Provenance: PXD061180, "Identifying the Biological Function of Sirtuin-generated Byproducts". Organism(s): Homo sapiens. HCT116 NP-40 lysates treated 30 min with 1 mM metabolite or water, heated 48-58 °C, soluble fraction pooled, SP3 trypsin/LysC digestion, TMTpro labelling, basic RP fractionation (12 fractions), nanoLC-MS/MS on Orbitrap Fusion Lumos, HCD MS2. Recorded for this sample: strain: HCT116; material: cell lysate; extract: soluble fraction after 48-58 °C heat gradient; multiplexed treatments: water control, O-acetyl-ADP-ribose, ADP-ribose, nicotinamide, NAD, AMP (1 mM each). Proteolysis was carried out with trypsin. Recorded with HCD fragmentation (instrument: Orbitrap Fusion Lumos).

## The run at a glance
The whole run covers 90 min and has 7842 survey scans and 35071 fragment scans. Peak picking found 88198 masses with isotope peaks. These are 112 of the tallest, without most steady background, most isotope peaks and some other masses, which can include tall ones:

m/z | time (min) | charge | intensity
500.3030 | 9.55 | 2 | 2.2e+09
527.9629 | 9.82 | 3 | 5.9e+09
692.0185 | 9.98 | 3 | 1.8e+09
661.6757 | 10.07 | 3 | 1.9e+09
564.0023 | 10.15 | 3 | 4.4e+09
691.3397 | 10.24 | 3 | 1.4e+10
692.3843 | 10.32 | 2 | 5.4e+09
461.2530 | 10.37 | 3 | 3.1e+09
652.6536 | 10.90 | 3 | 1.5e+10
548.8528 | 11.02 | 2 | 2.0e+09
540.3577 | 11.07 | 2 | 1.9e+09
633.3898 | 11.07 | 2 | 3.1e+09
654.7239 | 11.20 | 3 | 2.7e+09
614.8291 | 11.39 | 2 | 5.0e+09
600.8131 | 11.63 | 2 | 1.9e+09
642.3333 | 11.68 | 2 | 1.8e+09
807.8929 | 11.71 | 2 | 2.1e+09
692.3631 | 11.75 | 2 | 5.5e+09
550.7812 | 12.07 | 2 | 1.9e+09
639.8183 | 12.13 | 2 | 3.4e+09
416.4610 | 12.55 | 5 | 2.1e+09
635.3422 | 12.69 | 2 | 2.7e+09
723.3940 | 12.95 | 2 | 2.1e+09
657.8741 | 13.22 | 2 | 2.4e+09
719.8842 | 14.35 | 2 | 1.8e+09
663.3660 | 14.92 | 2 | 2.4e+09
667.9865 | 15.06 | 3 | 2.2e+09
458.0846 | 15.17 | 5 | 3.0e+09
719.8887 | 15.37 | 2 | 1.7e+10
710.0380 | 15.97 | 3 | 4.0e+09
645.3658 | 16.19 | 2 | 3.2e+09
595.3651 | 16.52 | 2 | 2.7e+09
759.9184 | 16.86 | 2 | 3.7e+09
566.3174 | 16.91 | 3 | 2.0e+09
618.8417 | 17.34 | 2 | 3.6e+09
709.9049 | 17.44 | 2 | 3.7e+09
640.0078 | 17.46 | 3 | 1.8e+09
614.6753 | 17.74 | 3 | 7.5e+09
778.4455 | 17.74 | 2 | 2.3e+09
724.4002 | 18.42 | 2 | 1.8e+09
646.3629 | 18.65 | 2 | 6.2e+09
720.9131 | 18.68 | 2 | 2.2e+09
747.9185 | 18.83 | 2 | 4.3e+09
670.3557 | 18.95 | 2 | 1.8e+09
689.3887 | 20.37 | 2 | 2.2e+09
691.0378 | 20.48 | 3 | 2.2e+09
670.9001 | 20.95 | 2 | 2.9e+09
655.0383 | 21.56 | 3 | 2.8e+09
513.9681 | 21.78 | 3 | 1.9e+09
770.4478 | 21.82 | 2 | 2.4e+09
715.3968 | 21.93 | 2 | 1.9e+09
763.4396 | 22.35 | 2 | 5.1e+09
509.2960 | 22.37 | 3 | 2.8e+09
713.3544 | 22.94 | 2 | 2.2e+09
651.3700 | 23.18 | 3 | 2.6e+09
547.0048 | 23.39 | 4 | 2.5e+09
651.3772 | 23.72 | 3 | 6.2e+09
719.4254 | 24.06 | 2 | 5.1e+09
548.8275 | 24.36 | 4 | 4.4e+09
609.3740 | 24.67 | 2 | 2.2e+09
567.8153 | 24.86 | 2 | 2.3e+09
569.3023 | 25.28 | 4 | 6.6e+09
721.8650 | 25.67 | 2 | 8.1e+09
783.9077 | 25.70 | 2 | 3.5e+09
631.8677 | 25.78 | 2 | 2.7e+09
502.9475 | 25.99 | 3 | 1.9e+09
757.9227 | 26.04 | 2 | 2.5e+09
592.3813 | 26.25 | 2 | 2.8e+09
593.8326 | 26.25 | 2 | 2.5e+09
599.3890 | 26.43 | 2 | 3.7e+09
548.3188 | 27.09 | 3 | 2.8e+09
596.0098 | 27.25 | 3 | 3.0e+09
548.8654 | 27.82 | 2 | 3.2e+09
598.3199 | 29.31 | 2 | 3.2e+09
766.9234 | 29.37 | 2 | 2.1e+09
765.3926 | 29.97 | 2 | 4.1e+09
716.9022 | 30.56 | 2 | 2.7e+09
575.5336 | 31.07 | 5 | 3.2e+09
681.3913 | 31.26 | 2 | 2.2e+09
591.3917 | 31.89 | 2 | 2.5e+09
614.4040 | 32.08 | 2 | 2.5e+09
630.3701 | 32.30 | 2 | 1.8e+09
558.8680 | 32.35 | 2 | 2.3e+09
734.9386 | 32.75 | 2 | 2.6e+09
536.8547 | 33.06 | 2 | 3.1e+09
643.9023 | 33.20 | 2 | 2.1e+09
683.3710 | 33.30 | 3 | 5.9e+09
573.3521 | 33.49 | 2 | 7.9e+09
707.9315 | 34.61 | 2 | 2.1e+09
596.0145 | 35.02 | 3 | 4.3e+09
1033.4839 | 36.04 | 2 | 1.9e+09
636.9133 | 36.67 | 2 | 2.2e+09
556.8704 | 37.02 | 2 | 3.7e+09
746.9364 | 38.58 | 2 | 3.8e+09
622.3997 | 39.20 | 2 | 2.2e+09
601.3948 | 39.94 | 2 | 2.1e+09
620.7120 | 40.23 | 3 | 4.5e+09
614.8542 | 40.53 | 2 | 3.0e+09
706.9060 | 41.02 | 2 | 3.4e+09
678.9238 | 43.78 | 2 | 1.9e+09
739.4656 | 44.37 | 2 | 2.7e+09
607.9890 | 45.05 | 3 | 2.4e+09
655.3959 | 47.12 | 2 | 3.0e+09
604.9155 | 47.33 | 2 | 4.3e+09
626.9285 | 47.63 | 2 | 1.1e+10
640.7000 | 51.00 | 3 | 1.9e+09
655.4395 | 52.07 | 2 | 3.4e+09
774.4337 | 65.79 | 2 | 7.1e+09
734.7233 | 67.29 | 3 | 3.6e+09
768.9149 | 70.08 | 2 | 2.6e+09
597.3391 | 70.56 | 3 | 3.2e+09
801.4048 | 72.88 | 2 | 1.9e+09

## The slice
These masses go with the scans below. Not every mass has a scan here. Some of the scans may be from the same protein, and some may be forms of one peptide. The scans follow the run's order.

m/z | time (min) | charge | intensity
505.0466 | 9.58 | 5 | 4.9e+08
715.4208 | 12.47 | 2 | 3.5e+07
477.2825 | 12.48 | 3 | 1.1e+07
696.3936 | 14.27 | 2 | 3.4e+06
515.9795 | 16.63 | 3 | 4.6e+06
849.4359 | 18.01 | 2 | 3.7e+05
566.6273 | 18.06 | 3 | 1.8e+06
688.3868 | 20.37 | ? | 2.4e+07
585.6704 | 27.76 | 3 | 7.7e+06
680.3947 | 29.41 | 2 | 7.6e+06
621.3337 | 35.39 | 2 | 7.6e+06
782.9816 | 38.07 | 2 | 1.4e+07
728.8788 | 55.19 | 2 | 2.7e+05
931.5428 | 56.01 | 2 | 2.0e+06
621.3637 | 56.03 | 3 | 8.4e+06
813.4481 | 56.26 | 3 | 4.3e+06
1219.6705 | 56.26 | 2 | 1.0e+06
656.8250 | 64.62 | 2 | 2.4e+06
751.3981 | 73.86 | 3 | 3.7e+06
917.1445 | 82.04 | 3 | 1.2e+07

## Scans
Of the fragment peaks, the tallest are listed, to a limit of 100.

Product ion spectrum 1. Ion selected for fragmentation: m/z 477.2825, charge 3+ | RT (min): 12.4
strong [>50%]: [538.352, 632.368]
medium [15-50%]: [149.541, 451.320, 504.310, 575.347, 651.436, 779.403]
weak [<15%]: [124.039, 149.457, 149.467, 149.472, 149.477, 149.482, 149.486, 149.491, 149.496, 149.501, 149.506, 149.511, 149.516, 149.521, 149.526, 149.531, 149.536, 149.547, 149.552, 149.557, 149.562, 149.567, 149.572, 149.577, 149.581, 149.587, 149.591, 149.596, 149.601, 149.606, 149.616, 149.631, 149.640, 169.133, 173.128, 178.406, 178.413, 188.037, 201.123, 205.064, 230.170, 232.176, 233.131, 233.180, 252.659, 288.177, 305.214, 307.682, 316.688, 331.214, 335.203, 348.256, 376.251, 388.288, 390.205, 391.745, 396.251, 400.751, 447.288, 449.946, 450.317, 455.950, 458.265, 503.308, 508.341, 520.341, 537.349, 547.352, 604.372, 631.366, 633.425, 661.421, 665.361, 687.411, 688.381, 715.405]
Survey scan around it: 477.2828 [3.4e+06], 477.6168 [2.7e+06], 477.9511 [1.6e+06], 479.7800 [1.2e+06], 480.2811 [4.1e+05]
Matched peaks: y1+ 451.320, y2+ 538.352, y3+ 651.436, b1+ 376.251, b2+ 447.288, b3+ 504.310, b4+ 575.347, b5+ 632.368, b6+ 779.403, y2-H2O+ 520.341, y3-H2O+ 633.425, b6-CH4SO+ 715.405, a1+ 348.256, a4+ 547.352, a5+ 604.372, p-CH4SO+++ 455.950, internal IS-CO 173.128, internal IS 201.123, internal GM(ox) 205.064, whole tag 305.214
Shortlist: {"(tmtpro)-AAGAGM(ox)ISK(tmtpro)": 0.99}
From: 60S ribosomal export protein NMD3 (NMD3, Q96D46)

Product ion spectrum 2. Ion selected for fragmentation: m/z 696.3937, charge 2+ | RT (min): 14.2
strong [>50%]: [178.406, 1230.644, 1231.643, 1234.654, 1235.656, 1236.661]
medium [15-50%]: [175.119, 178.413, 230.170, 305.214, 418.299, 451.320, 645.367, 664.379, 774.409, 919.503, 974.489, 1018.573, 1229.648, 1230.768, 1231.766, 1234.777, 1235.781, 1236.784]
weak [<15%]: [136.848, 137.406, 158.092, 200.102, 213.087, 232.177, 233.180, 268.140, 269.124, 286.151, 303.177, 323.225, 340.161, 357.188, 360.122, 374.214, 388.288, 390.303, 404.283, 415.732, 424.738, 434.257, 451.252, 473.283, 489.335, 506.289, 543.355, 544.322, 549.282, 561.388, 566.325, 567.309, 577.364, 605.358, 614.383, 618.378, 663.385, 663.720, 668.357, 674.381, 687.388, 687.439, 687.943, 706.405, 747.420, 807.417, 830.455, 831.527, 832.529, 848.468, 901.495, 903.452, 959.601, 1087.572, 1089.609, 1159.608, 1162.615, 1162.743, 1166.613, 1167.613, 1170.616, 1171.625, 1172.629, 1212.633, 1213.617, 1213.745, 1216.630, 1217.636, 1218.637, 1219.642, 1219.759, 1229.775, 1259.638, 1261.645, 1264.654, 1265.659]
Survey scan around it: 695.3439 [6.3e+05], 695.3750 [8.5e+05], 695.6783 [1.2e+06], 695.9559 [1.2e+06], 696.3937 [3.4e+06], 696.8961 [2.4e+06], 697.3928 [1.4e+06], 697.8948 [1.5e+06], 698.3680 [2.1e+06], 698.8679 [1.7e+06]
Matched peaks: y1+ 175.119, y2+ 303.177, y3+ 374.214, y4+ 473.283, y5+ 544.322, y6+ 645.367, y7+ 774.409, y8+ 903.452, y9+ 974.489, b1+ 418.299, b2+ 489.335, b3+ 618.378, b4+ 747.420, b5+ 848.468, b6+ 919.503, b7+ 1018.573, b8+ 1089.609, y1-NH3+ 158.092, y2-NH3+ 286.151, y3-NH3+ 357.188, b5-H2O+ 830.455, b6-H2O+ 901.495, a1+ 390.303, p-H2O++ 687.388, whole tag 305.214
Shortlist: {"(tmtpro)-IAEETAVAQR": 0.99}
From: Golgin subfamily A member 1 (GOLGA1, Q92805)

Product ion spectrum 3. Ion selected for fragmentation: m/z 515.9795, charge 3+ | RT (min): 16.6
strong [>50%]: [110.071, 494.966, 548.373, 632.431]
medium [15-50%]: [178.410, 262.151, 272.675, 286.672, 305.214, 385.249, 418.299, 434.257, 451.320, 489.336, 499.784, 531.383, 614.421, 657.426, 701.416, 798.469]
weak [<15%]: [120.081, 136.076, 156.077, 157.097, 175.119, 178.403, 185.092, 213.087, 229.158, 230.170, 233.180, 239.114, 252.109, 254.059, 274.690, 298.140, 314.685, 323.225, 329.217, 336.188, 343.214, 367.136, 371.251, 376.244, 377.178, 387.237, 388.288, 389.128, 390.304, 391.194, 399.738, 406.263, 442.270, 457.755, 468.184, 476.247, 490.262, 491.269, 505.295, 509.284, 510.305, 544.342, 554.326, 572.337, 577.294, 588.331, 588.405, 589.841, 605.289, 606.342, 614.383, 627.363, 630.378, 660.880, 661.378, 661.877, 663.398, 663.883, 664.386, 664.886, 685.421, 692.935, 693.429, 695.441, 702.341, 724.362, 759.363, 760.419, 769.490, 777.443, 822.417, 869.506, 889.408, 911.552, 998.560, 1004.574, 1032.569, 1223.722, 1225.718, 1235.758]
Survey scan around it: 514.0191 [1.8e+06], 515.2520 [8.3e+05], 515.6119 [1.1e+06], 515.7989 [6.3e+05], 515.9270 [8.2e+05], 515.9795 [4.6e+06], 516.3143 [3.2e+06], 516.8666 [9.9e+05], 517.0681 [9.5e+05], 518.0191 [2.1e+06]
Matched peaks: y1+ 451.320, y2+ 548.373, y2++ 274.690, y3+ 663.398, y4+ 777.443, y5++ 457.755, b1+ 418.299, b2+ 531.383, b3+ 632.431, b4+ 769.490, b4++ 385.249, b5++ 442.270, b6+ 998.560, b6++ 499.784, y4-NH3+ 760.419, b3-H2O+ 614.421, b4-H2O++ 376.244, b6-NH3++ 491.269, a1+ 390.304, p-NH3+++ 510.305, internal HND 367.136, internal THND 468.184, immonium H 110.071, whole tag 305.214
Shortlist: {"(tmtpro)-LLTHNDPK(tmtpro)": 0.99}
From: Glutamate--cysteine ligase regulatory subunit (GCLM, P48507)

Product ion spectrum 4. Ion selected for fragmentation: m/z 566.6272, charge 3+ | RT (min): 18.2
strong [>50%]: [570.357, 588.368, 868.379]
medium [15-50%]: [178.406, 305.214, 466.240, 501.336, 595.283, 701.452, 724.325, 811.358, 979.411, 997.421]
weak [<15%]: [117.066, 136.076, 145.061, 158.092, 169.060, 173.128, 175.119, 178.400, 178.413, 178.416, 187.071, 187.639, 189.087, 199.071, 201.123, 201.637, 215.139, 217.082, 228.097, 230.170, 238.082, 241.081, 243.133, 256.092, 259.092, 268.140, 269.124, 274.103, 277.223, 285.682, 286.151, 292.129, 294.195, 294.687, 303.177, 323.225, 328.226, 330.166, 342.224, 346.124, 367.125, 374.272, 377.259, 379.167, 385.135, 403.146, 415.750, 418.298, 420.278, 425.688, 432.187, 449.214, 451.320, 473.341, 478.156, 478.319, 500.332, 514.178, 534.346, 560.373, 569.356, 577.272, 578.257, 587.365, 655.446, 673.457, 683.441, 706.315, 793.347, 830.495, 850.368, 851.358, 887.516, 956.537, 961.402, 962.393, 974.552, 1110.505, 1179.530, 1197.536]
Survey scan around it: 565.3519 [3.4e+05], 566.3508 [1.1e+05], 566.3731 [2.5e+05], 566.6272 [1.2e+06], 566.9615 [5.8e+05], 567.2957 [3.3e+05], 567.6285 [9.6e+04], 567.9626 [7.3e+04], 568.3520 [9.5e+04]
Matched peaks: y1+ 175.119, y2+ 303.177, y3+ 466.240, y4+ 595.283, y5+ 724.325, y6+ 811.358, y7+ 868.379, y8+ 997.421, y9+ 1110.505, y10+ 1197.536, b2+ 501.336, b3+ 588.368, b4+ 701.452, b5+ 830.495, b6+ 887.516, b7+ 974.552, y1-NH3+ 158.092, y2-NH3+ 286.151, y3-NH3+ 449.214, y4-H2O+ 577.272, y4-NH3+ 578.257, y5-H2O+ 706.315, y6-H2O+ 793.347, y7-H2O+ 850.368, y7-NH3+ 851.358, y7-H2O++ 425.688, y8-H2O+ 979.411, y10-H2O+ 1179.530, b3-H2O+ 570.357, b4-H2O+ 683.441, b7-H2O+ 956.537, a1+ 374.272, a2+ 473.341, a3+ 560.373, a4+ 673.457, internal GS-CO 117.066, internal GS 145.061, internal EG-H2O 169.060, internal SI-CO 173.128, internal EG 187.071, internal SE-CO 189.087, internal SE-H2O 199.071, internal SI 201.123, internal IE-CO 215.139, internal SE 217.082, internal EE-H2O 241.081, internal IE 243.133, internal EGS-H2O 256.092, internal EE 259.092, internal EGS 274.103, internal YQ 292.129, internal SIE 330.166, internal SEE 346.124, internal EGSE 403.146, immonium Y 136.076, whole tag 305.214
Shortlist: {"(tmtpro)-PVSIEGSEEYQR": 0.99}
From: Integrator complex subunit 14 (INTS14, Q96SY0)

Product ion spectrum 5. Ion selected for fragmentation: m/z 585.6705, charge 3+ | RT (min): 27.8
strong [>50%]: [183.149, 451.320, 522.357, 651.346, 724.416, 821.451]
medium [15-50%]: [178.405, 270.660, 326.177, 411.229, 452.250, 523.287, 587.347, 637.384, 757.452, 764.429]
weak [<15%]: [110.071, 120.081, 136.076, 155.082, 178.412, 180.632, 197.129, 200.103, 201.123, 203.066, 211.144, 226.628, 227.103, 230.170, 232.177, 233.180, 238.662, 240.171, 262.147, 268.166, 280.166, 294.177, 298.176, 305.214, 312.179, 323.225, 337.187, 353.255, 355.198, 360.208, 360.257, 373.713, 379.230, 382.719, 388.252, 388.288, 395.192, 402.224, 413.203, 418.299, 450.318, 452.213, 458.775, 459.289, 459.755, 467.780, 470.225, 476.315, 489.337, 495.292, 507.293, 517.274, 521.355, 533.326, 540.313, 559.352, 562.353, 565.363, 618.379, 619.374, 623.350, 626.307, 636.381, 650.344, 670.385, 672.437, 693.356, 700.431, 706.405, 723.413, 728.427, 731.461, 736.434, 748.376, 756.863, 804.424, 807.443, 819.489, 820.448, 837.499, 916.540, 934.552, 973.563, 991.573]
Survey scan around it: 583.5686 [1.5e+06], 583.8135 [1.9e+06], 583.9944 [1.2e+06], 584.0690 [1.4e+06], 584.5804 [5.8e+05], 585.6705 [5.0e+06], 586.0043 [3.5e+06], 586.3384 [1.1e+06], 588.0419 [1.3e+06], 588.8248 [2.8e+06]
Matched peaks: y1+ 451.320, y2+ 522.357, y3+ 637.384, y4+ 724.416, y5+ 837.499, y6+ 934.552, y6++ 467.780, y7+ 991.573, b1+ 452.250, b2+ 523.287, b3+ 651.346, b4+ 764.429, b5+ 821.451, y3-H2O+ 619.374, y4-H2O+ 706.405, y5-H2O+ 819.489, y6-H2O+ 916.540, y6-H2O++ 458.775, y7-H2O+ 973.563, b2-CH4SO+ 459.289, b3-CH4SO+ 587.347, b4-CH4SO+ 700.431, b5-CH4SO+ 757.452, b5-NH3+ 804.424, a2+ 495.292, a3+ 623.350, a4+ 736.434, internal GP 155.082, internal PI-CO 183.149, internal AQ 200.103, internal IS 201.123, internal SD 203.066, internal PI 211.144, internal LGP 268.166, internal PIS-H2O 280.166, internal PIS 298.176, internal GPIS 355.198, internal PISD 413.203, whole tag 305.214
Shortlist: {"(tmtpro)-M(ox)AQLGPISDAK(tmtpro)": 0.99}
From: Integrator complex subunit 14 (INTS14, Q96SY0)

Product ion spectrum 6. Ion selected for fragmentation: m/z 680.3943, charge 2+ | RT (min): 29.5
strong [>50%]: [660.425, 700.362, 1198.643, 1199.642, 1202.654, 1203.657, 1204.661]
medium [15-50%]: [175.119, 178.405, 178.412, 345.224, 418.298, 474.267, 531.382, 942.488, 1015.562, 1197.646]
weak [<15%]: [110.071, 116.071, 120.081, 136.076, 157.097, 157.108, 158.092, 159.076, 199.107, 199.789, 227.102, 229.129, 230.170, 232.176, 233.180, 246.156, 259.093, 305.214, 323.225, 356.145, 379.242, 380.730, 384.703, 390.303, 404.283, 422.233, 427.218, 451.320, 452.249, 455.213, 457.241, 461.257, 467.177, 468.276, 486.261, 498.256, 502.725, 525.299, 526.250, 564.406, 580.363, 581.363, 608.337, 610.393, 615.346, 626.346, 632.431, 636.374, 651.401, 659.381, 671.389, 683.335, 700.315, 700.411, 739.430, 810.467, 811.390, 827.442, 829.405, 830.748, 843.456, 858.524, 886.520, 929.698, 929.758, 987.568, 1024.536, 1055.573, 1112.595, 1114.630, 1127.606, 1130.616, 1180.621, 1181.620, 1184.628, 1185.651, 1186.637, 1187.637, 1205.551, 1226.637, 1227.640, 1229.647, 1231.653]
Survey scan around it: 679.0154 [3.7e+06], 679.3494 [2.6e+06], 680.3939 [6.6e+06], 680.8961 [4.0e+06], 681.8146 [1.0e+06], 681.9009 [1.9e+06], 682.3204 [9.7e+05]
Matched peaks: y1+ 175.119, y2+ 246.156, y3+ 345.224, y4+ 474.267, y6+ 700.362, y7+ 829.405, y8+ 942.488, b1+ 418.298, b2+ 531.382, b3+ 660.425, b5+ 886.520, b6+ 1015.562, b7+ 1114.630, y1-H2O+ 157.108, y1-NH3+ 158.092, y2-NH3+ 229.129, y4-NH3+ 457.241, y6-NH3+ 683.335, y7-H2O+ 811.390, a1+ 390.303, a3+ 632.431, a5+ 858.524, a6+ 987.568, p-H2O++ 671.389, internal EPE 356.145, internal PEEV 455.213, internal PEEVA 526.250, whole tag 305.214
Shortlist: {"(tmtpro)-LIEPEEVAR": 0.99}
From: ETS translocation variant 4 (ETV4, P43268) (or a close relative)

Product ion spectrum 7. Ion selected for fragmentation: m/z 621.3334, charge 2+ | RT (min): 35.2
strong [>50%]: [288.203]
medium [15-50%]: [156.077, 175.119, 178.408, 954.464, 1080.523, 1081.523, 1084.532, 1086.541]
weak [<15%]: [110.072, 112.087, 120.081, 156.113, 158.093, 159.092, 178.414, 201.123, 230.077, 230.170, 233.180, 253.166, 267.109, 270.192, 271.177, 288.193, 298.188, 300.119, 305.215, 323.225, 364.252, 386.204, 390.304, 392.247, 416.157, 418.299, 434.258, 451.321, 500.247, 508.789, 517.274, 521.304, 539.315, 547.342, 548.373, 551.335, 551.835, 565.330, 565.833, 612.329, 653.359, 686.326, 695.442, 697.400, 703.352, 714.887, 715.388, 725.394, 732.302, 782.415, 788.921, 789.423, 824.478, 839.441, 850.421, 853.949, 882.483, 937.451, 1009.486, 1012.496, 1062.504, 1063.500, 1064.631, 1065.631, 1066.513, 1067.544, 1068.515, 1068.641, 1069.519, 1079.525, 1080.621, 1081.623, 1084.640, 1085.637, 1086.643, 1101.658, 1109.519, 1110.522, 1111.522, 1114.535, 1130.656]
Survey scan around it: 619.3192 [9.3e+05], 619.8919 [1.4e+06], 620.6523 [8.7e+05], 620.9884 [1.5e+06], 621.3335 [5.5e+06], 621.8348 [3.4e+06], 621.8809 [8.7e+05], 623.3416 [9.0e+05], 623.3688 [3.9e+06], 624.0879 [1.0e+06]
Matched peaks: y1+ 175.119, y2+ 288.203, y5+ 517.274, y6+ 703.352, y7+ 850.421, b1+ 392.247, b2+ 539.315, b3+ 725.394, b4+ 782.415, b5+ 839.441, b6+ 954.464, b7+ 1067.544, y1-NH3+ 158.093, y2-H2O+ 270.192, y2-NH3+ 271.177, y3-NH3+ 386.204, y5-NH3+ 500.247, y6-NH3+ 686.326, b2-H2O+ 521.304, a1+ 364.252, a3+ 697.400, p-H2O++ 612.329, internal GGD 230.077, internal WGGD 416.157, immonium R-NH3 112.087, immonium F 120.081, immonium W 159.092, whole tag 305.215
Shortlist: {"(tmtpro)-SFWGGDLR": 0.99}
From: Dipeptidyl peptidase 2 (DPP7, Q9UHL4)

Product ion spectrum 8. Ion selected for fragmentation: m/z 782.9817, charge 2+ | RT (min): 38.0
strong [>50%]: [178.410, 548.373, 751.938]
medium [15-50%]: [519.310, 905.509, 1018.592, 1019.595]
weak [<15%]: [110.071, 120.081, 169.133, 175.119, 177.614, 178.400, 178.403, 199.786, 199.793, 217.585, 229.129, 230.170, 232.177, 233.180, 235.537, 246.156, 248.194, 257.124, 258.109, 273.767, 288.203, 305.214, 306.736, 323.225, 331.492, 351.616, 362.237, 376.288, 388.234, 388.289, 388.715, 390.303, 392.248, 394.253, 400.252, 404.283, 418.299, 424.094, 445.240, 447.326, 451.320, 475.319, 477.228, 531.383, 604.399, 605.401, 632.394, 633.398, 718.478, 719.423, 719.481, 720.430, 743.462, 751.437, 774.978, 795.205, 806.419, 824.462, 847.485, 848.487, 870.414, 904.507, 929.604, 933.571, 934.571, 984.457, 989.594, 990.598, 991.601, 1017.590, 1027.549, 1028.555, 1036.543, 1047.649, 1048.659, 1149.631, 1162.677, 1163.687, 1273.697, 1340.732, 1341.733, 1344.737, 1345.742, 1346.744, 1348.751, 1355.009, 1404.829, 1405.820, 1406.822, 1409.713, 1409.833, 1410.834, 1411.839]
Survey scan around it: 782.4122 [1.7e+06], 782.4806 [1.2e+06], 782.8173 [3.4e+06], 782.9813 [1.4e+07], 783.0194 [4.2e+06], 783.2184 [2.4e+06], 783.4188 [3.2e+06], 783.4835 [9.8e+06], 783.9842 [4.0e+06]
Matched peaks: y1+ 451.320, y2+ 548.373, y4+ 718.478, y6+ 933.571, b1+ 404.283, b2+ 519.310, b3+ 632.394, b4+ 719.423, b5+ 847.485, b6+ 904.507, b7+ 1017.590, a1+ 376.288, a3+ 604.399, a7+ 989.594, whole tag 305.214
Shortlist: {"(tmtpro)-VDISQGIPK(tmtpro)": 0.99}
From: 60S ribosomal export protein NMD3 (NMD3, Q96D46)

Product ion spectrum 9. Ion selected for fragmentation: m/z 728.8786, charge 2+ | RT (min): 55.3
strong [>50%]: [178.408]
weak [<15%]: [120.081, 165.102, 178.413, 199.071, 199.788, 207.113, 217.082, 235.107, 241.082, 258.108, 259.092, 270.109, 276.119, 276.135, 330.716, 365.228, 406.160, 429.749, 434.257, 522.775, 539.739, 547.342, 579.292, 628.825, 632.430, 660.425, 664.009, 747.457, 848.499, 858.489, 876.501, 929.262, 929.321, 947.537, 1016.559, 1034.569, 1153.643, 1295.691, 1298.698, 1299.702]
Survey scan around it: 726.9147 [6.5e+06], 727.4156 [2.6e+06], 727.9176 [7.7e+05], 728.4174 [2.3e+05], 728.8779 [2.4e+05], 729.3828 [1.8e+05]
Matched peaks: y2+ 276.119, b1+ 434.257, b2+ 547.342, b3+ 660.425, b4+ 747.457, b5+ 876.501, b6+ 947.537, b7+ 1034.569, y2-H2O+ 258.108, y2-NH3+ 259.092, y3-NH3+ 406.160, b5-H2O+ 858.489, b7-H2O+ 1016.559, a3+ 632.430, internal SE-H2O 199.071, internal SF-CO 207.113, internal SE 217.082, internal SF 235.107, internal FQ 276.135, immonium F 120.081
Shortlist: {"(tmtpro)-ELLSEASFQE": 0.99}
From: Glutamate--cysteine ligase regulatory subunit (GCLM, P48507)

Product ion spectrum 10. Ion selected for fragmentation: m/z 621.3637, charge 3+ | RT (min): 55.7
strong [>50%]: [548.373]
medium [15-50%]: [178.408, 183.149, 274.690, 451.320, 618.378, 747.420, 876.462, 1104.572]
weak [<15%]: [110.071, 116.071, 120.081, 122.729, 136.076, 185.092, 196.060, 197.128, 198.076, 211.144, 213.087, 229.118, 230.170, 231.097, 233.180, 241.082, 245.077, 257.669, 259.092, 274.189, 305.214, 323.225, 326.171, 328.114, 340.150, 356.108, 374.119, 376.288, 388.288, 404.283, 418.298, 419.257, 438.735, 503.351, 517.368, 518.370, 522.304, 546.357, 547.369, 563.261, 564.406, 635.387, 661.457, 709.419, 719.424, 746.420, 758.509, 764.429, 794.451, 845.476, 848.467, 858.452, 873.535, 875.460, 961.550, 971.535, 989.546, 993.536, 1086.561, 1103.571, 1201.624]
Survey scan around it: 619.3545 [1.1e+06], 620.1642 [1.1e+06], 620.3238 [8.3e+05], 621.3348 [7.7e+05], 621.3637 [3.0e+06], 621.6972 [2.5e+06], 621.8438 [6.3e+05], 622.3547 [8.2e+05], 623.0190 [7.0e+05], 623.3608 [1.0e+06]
Matched peaks: y1+ 451.320, y2+ 548.373, y2++ 274.690, y3+ 661.457, y4+ 758.509, y5+ 873.535, b1+ 404.283, b2+ 503.351, b3+ 618.378, b4+ 747.420, b5+ 876.462, b6+ 989.546, b7+ 1104.572, b8+ 1201.624, b5-H2O+ 858.452, b6-H2O+ 971.535, b7-H2O+ 1086.561, a1+ 376.288, a4+ 719.424, a5+ 848.467, a6+ 961.550, internal PI-CO 183.149, internal DP-CO 185.092, internal PI 211.144, internal DP 213.087, internal ID 229.118, internal EE-CO 231.097, internal EE-H2O 241.082, internal DE 245.077, internal EE 259.092, internal IDP 326.171, internal DEE-H2O 356.108, internal DEE 374.119, whole tag 305.214
Shortlist: {"(tmtpro)-VVDEEIDPIPK(tmtpro)": 0.99}
From: Integrator complex subunit 14 (INTS14, Q96SY0)

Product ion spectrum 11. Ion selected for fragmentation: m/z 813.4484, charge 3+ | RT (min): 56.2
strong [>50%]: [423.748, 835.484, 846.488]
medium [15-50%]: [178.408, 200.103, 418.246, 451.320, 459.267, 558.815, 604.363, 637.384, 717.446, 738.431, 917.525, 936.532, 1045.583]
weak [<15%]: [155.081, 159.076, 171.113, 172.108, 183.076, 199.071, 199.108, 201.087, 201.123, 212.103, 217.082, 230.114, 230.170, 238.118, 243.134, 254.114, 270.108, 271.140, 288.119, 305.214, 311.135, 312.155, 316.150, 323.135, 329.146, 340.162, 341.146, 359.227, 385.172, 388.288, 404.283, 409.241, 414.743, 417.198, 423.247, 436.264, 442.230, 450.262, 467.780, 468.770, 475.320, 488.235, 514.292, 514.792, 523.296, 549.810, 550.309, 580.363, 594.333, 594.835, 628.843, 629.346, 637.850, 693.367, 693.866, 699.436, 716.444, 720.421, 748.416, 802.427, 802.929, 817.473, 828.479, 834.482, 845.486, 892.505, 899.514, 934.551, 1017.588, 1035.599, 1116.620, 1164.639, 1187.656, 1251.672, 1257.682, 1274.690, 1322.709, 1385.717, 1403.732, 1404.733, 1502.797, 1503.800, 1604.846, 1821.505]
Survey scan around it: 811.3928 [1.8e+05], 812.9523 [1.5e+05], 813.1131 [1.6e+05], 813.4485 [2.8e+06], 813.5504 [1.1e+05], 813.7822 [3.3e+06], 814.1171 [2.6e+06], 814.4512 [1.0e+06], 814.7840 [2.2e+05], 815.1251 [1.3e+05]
Matched peaks: y1+ 451.320, y2+ 580.363, y3+ 637.384, y4+ 738.431, y5+ 835.484, y5++ 418.246, y6+ 936.532, y6++ 468.770, y7+ 1035.599, y8+ 1164.639, y9+ 1251.672, y10+ 1322.709, b1+ 404.283, b2+ 475.320, b3+ 604.363, b4+ 717.446, b5+ 846.488, b6+ 917.525, b7+ 1045.583, b8+ 1116.620, b9+ 1187.656, b10+ 1274.690, b11+ 1403.732, b12+ 1502.797, y4-H2O+ 720.421, y5-H2O+ 817.473, y5-H2O++ 409.241, y7-H2O+ 1017.588, y12-H2O+ 1503.800, b4-H2O+ 699.436, b5-H2O+ 828.479, b6-H2O+ 899.514, b11-H2O+ 1385.717, internal AS 159.076, internal TP-CO 171.113, internal AQ-CO 172.108, internal AE-H2O 183.076, internal SE-H2O 199.071, internal TP 199.108, internal AQ 200.103, internal AE 201.087, internal VT 201.123, internal AAS-H2O 212.103, internal SE 217.082, internal AAS 230.114, internal EL 243.134, internal ASE-H2O 270.108, internal AQA 271.140, internal ASE 288.119, internal EAQ-H2O 311.135, internal SEV 316.150, internal EAQ 329.146, internal PTGE 385.172, internal SEVT 417.198, internal LEAQ 442.230, whole tag 305.214, b11+ M+1 1404.733
Shortlist: {"(tmtpro)-VAELEAQAASEVTPTGEK(tmtpro)": 0.99}
From: Homer protein homolog 3 (HOMER3, Q9NSC5)

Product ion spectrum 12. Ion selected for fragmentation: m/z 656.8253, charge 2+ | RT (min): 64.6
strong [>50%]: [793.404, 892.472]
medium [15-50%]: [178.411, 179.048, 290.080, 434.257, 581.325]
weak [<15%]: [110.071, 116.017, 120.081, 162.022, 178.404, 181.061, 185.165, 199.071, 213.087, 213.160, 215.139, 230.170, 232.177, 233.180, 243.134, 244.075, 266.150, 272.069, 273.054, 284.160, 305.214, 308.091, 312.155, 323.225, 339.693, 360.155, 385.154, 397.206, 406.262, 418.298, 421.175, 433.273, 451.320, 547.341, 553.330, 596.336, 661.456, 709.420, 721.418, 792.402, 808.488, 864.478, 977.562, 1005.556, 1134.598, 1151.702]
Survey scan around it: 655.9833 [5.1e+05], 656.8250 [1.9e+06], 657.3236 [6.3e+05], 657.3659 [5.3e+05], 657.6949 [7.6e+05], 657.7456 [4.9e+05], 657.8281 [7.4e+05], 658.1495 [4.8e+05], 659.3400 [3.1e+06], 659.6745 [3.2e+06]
Matched peaks: y1+ 179.048, y2+ 308.091, y3+ 421.175, b1+ 434.257, b2+ 581.325, b4+ 793.404, b5+ 892.472, b6+ 1005.556, b7+ 1134.598, y2-H2O+ 290.080, a1+ 406.262, a2+ 553.330, a5+ 864.478, a6+ 977.562, internal VL-CO 185.165, internal PD 213.087, internal VL 213.160, internal LE-CO 215.139, internal LE 243.134, internal PDV 312.155, internal FPD 360.155, immonium F 120.081, whole tag 305.214
Shortlist: {"(tmtpro)-EFPDVLEC(cam)": 0.99}
From: Glutamate--cysteine ligase regulatory subunit (GCLM, P48507)

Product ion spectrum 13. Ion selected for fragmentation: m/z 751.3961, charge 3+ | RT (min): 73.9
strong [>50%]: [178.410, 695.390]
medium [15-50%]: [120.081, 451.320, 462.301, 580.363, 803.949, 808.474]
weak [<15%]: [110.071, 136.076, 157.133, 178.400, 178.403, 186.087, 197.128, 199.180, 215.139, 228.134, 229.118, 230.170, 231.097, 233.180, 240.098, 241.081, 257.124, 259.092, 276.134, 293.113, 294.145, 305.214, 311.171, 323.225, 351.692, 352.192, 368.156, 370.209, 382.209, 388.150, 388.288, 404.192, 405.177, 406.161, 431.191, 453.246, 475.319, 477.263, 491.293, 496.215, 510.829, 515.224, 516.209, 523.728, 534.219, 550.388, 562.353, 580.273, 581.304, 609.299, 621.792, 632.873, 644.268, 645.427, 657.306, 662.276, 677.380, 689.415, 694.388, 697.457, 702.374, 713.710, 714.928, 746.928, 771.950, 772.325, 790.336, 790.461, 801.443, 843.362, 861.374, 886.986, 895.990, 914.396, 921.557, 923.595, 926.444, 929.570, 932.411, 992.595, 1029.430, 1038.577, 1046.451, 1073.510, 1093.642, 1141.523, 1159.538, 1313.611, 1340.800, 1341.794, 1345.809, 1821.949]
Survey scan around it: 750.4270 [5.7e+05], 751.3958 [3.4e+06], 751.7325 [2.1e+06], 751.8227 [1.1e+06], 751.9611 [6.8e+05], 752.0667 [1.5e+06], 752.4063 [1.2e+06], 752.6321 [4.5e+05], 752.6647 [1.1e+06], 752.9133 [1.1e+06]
Matched peaks: y1+ 451.320, y2+ 580.363, y3+ 695.390, y4+ 808.474, y5+ 921.557, y6+ 992.595, y7+ 1093.642, b2+ 259.092, b3+ 406.161, b4+ 534.219, b5+ 662.276, b6+ 790.336, b7+ 861.374, b8+ 932.411, b9+ 1046.451, b10+ 1159.538, y2-H2O+ 562.353, y3-H2O+ 677.380, y4-H2O+ 790.461, b2-H2O+ 241.081, b3-H2O+ 388.150, b4-H2O+ 516.209, b5-H2O+ 644.268, b6-H2O+ 772.325, b7-H2O+ 843.362, b8-H2O+ 914.396, b9-NH3+ 1029.430, b10-H2O+ 1141.523, b12-H2O+ 1313.611, a2+ 231.097, internal AN 186.087, internal LT-H2O 197.128, internal LT 215.139, internal NL 228.134, internal ID 229.118, internal QQ 257.124, internal FQ 276.134, internal AANL 370.209, internal FQQ 404.192, internal EFQ 405.177, immonium F 120.081, whole tag 305.214
Shortlist: {"EEFQQQAANLTAIIDEK(tmtpro)": 0.99}
From: Golgin subfamily A member 1 (GOLGA1, Q92805)

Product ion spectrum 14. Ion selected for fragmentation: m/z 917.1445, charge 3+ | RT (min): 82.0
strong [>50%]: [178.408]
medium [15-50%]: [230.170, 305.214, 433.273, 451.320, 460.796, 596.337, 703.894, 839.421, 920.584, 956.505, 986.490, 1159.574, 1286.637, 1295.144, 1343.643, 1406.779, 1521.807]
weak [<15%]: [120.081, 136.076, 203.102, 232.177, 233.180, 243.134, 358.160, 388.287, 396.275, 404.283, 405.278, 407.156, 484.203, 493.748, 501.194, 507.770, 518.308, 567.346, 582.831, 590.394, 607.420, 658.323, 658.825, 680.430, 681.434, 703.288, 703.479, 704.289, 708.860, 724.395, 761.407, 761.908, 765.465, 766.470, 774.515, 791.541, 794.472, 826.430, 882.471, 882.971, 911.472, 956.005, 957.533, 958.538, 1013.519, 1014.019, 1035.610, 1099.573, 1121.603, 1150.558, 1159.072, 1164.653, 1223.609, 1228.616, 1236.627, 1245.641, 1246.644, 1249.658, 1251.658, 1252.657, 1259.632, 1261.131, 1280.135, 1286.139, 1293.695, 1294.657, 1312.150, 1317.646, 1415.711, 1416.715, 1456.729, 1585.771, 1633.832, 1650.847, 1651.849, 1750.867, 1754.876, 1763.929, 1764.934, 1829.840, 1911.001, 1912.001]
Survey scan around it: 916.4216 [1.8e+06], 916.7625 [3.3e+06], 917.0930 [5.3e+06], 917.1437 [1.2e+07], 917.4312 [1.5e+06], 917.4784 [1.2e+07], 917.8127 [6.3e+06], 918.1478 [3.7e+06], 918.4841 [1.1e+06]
Matched peaks: y1+ 451.320, y2+ 607.420, y4+ 791.541, y4++ 396.275, y5+ 920.584, y5++ 460.796, y6+ 1035.610, y6++ 518.308, y7+ 1164.653, y7++ 582.831, y8+ 1293.695, y9+ 1406.779, y9++ 703.894, y10+ 1521.807, y10++ 761.407, y11+ 1650.847, y12+ 1763.929, y12++ 882.471, y13+ 1911.001, y13++ 956.005, y14++ 1013.519, y16++ 1159.072, b1+ 433.273, b2+ 596.337, b3+ 724.395, b4+ 839.421, b5+ 986.490, b6+ 1099.573, b7+ 1228.616, b8+ 1343.643, b9+ 1456.729, b10+ 1585.771, b12+ 1829.840, y2-NH3+ 590.394, y3-NH3+ 703.479, y4-NH3+ 774.515, y11-NH3+ 1633.832, y16-NH3++ 1150.558, a1+ 405.278, p-NH3+++ 911.472, internal LE 243.134, internal LED 358.160, internal YQD 407.156, immonium F 120.081, immonium Y 136.076, whole tag 305.214, y10++ M+1 761.908, y12++ M+1 882.971, y13++ M+1 956.505, y11+ M+1 1651.849, y12+ M+1 1764.934, y13+ M+1 1912.001
Shortlist: {"(tmtpro)-QYQDFLEDLEEDEAIRK(tmtpro)": 0.99}
From: 60S ribosomal export protein NMD3 (NMD3, Q96D46)

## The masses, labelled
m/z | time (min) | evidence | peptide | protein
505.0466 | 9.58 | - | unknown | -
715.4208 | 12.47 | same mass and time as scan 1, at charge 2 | (tmtpro)-AAGAGM(ox)ISK(tmtpro) | NMD3
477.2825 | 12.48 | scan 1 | (tmtpro)-AAGAGM(ox)ISK(tmtpro) | NMD3
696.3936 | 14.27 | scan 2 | (tmtpro)-IAEETAVAQR | GOLGA1
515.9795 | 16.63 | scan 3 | (tmtpro)-LLTHNDPK(tmtpro) | GCLM
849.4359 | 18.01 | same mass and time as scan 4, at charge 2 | (tmtpro)-PVSIEGSEEYQR | INTS14
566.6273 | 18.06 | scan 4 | (tmtpro)-PVSIEGSEEYQR | INTS14
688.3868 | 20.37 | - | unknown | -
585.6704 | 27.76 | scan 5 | (tmtpro)-M(ox)AQLGPISDAK(tmtpro) | INTS14
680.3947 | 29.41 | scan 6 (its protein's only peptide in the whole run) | (tmtpro)-LIEPEEVAR | ETV4 (or a close relative) (rests on one peptide)
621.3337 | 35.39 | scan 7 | (tmtpro)-SFWGGDLR | DPP7
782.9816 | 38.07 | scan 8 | (tmtpro)-VDISQGIPK(tmtpro) | NMD3
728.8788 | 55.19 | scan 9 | (tmtpro)-ELLSEASFQE | GCLM
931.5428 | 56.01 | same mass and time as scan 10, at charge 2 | (tmtpro)-VVDEEIDPIPK(tmtpro) | INTS14
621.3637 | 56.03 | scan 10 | (tmtpro)-VVDEEIDPIPK(tmtpro) | INTS14
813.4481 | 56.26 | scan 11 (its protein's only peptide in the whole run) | (tmtpro)-VAELEAQAASEVTPTGEK(tmtpro) | HOMER3 (rests on one peptide)
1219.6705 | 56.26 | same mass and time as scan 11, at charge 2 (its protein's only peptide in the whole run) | (tmtpro)-VAELEAQAASEVTPTGEK(tmtpro) | HOMER3 (rests on one peptide)
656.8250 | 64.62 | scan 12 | (tmtpro)-EFPDVLEC(cam) | GCLM
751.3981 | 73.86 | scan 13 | EEFQQQAANLTAIIDEK(tmtpro) | GOLGA1
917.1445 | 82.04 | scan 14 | (tmtpro)-QYQDFLEDLEEDEAIRK(tmtpro) | NMD3

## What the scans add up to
- Scans 1, 8 and 14: 3 peptides of 60S ribosomal export protein NMD3 (NMD3, Q96D46). These scans cover residues 40-48, 330-338 and 438-454 of its 503 residues.
- Scans 2 and 13: 2 peptides of Golgin subfamily A member 1 (GOLGA1, Q92805). These scans cover residues 9-18 and 494-510 of its 767 residues.
- Scans 3, 9 and 12: 3 peptides of Glutamate--cysteine ligase regulatory subunit (GCLM, P48507). These scans cover residues 65-72 and 211-228 of its 274 residues.
- Scans 4, 5 and 10: 3 peptides of Integrator complex subunit 14 (INTS14, Q96SY0). These scans cover residues 16-27, 235-245 and 366-376 of its 518 residues.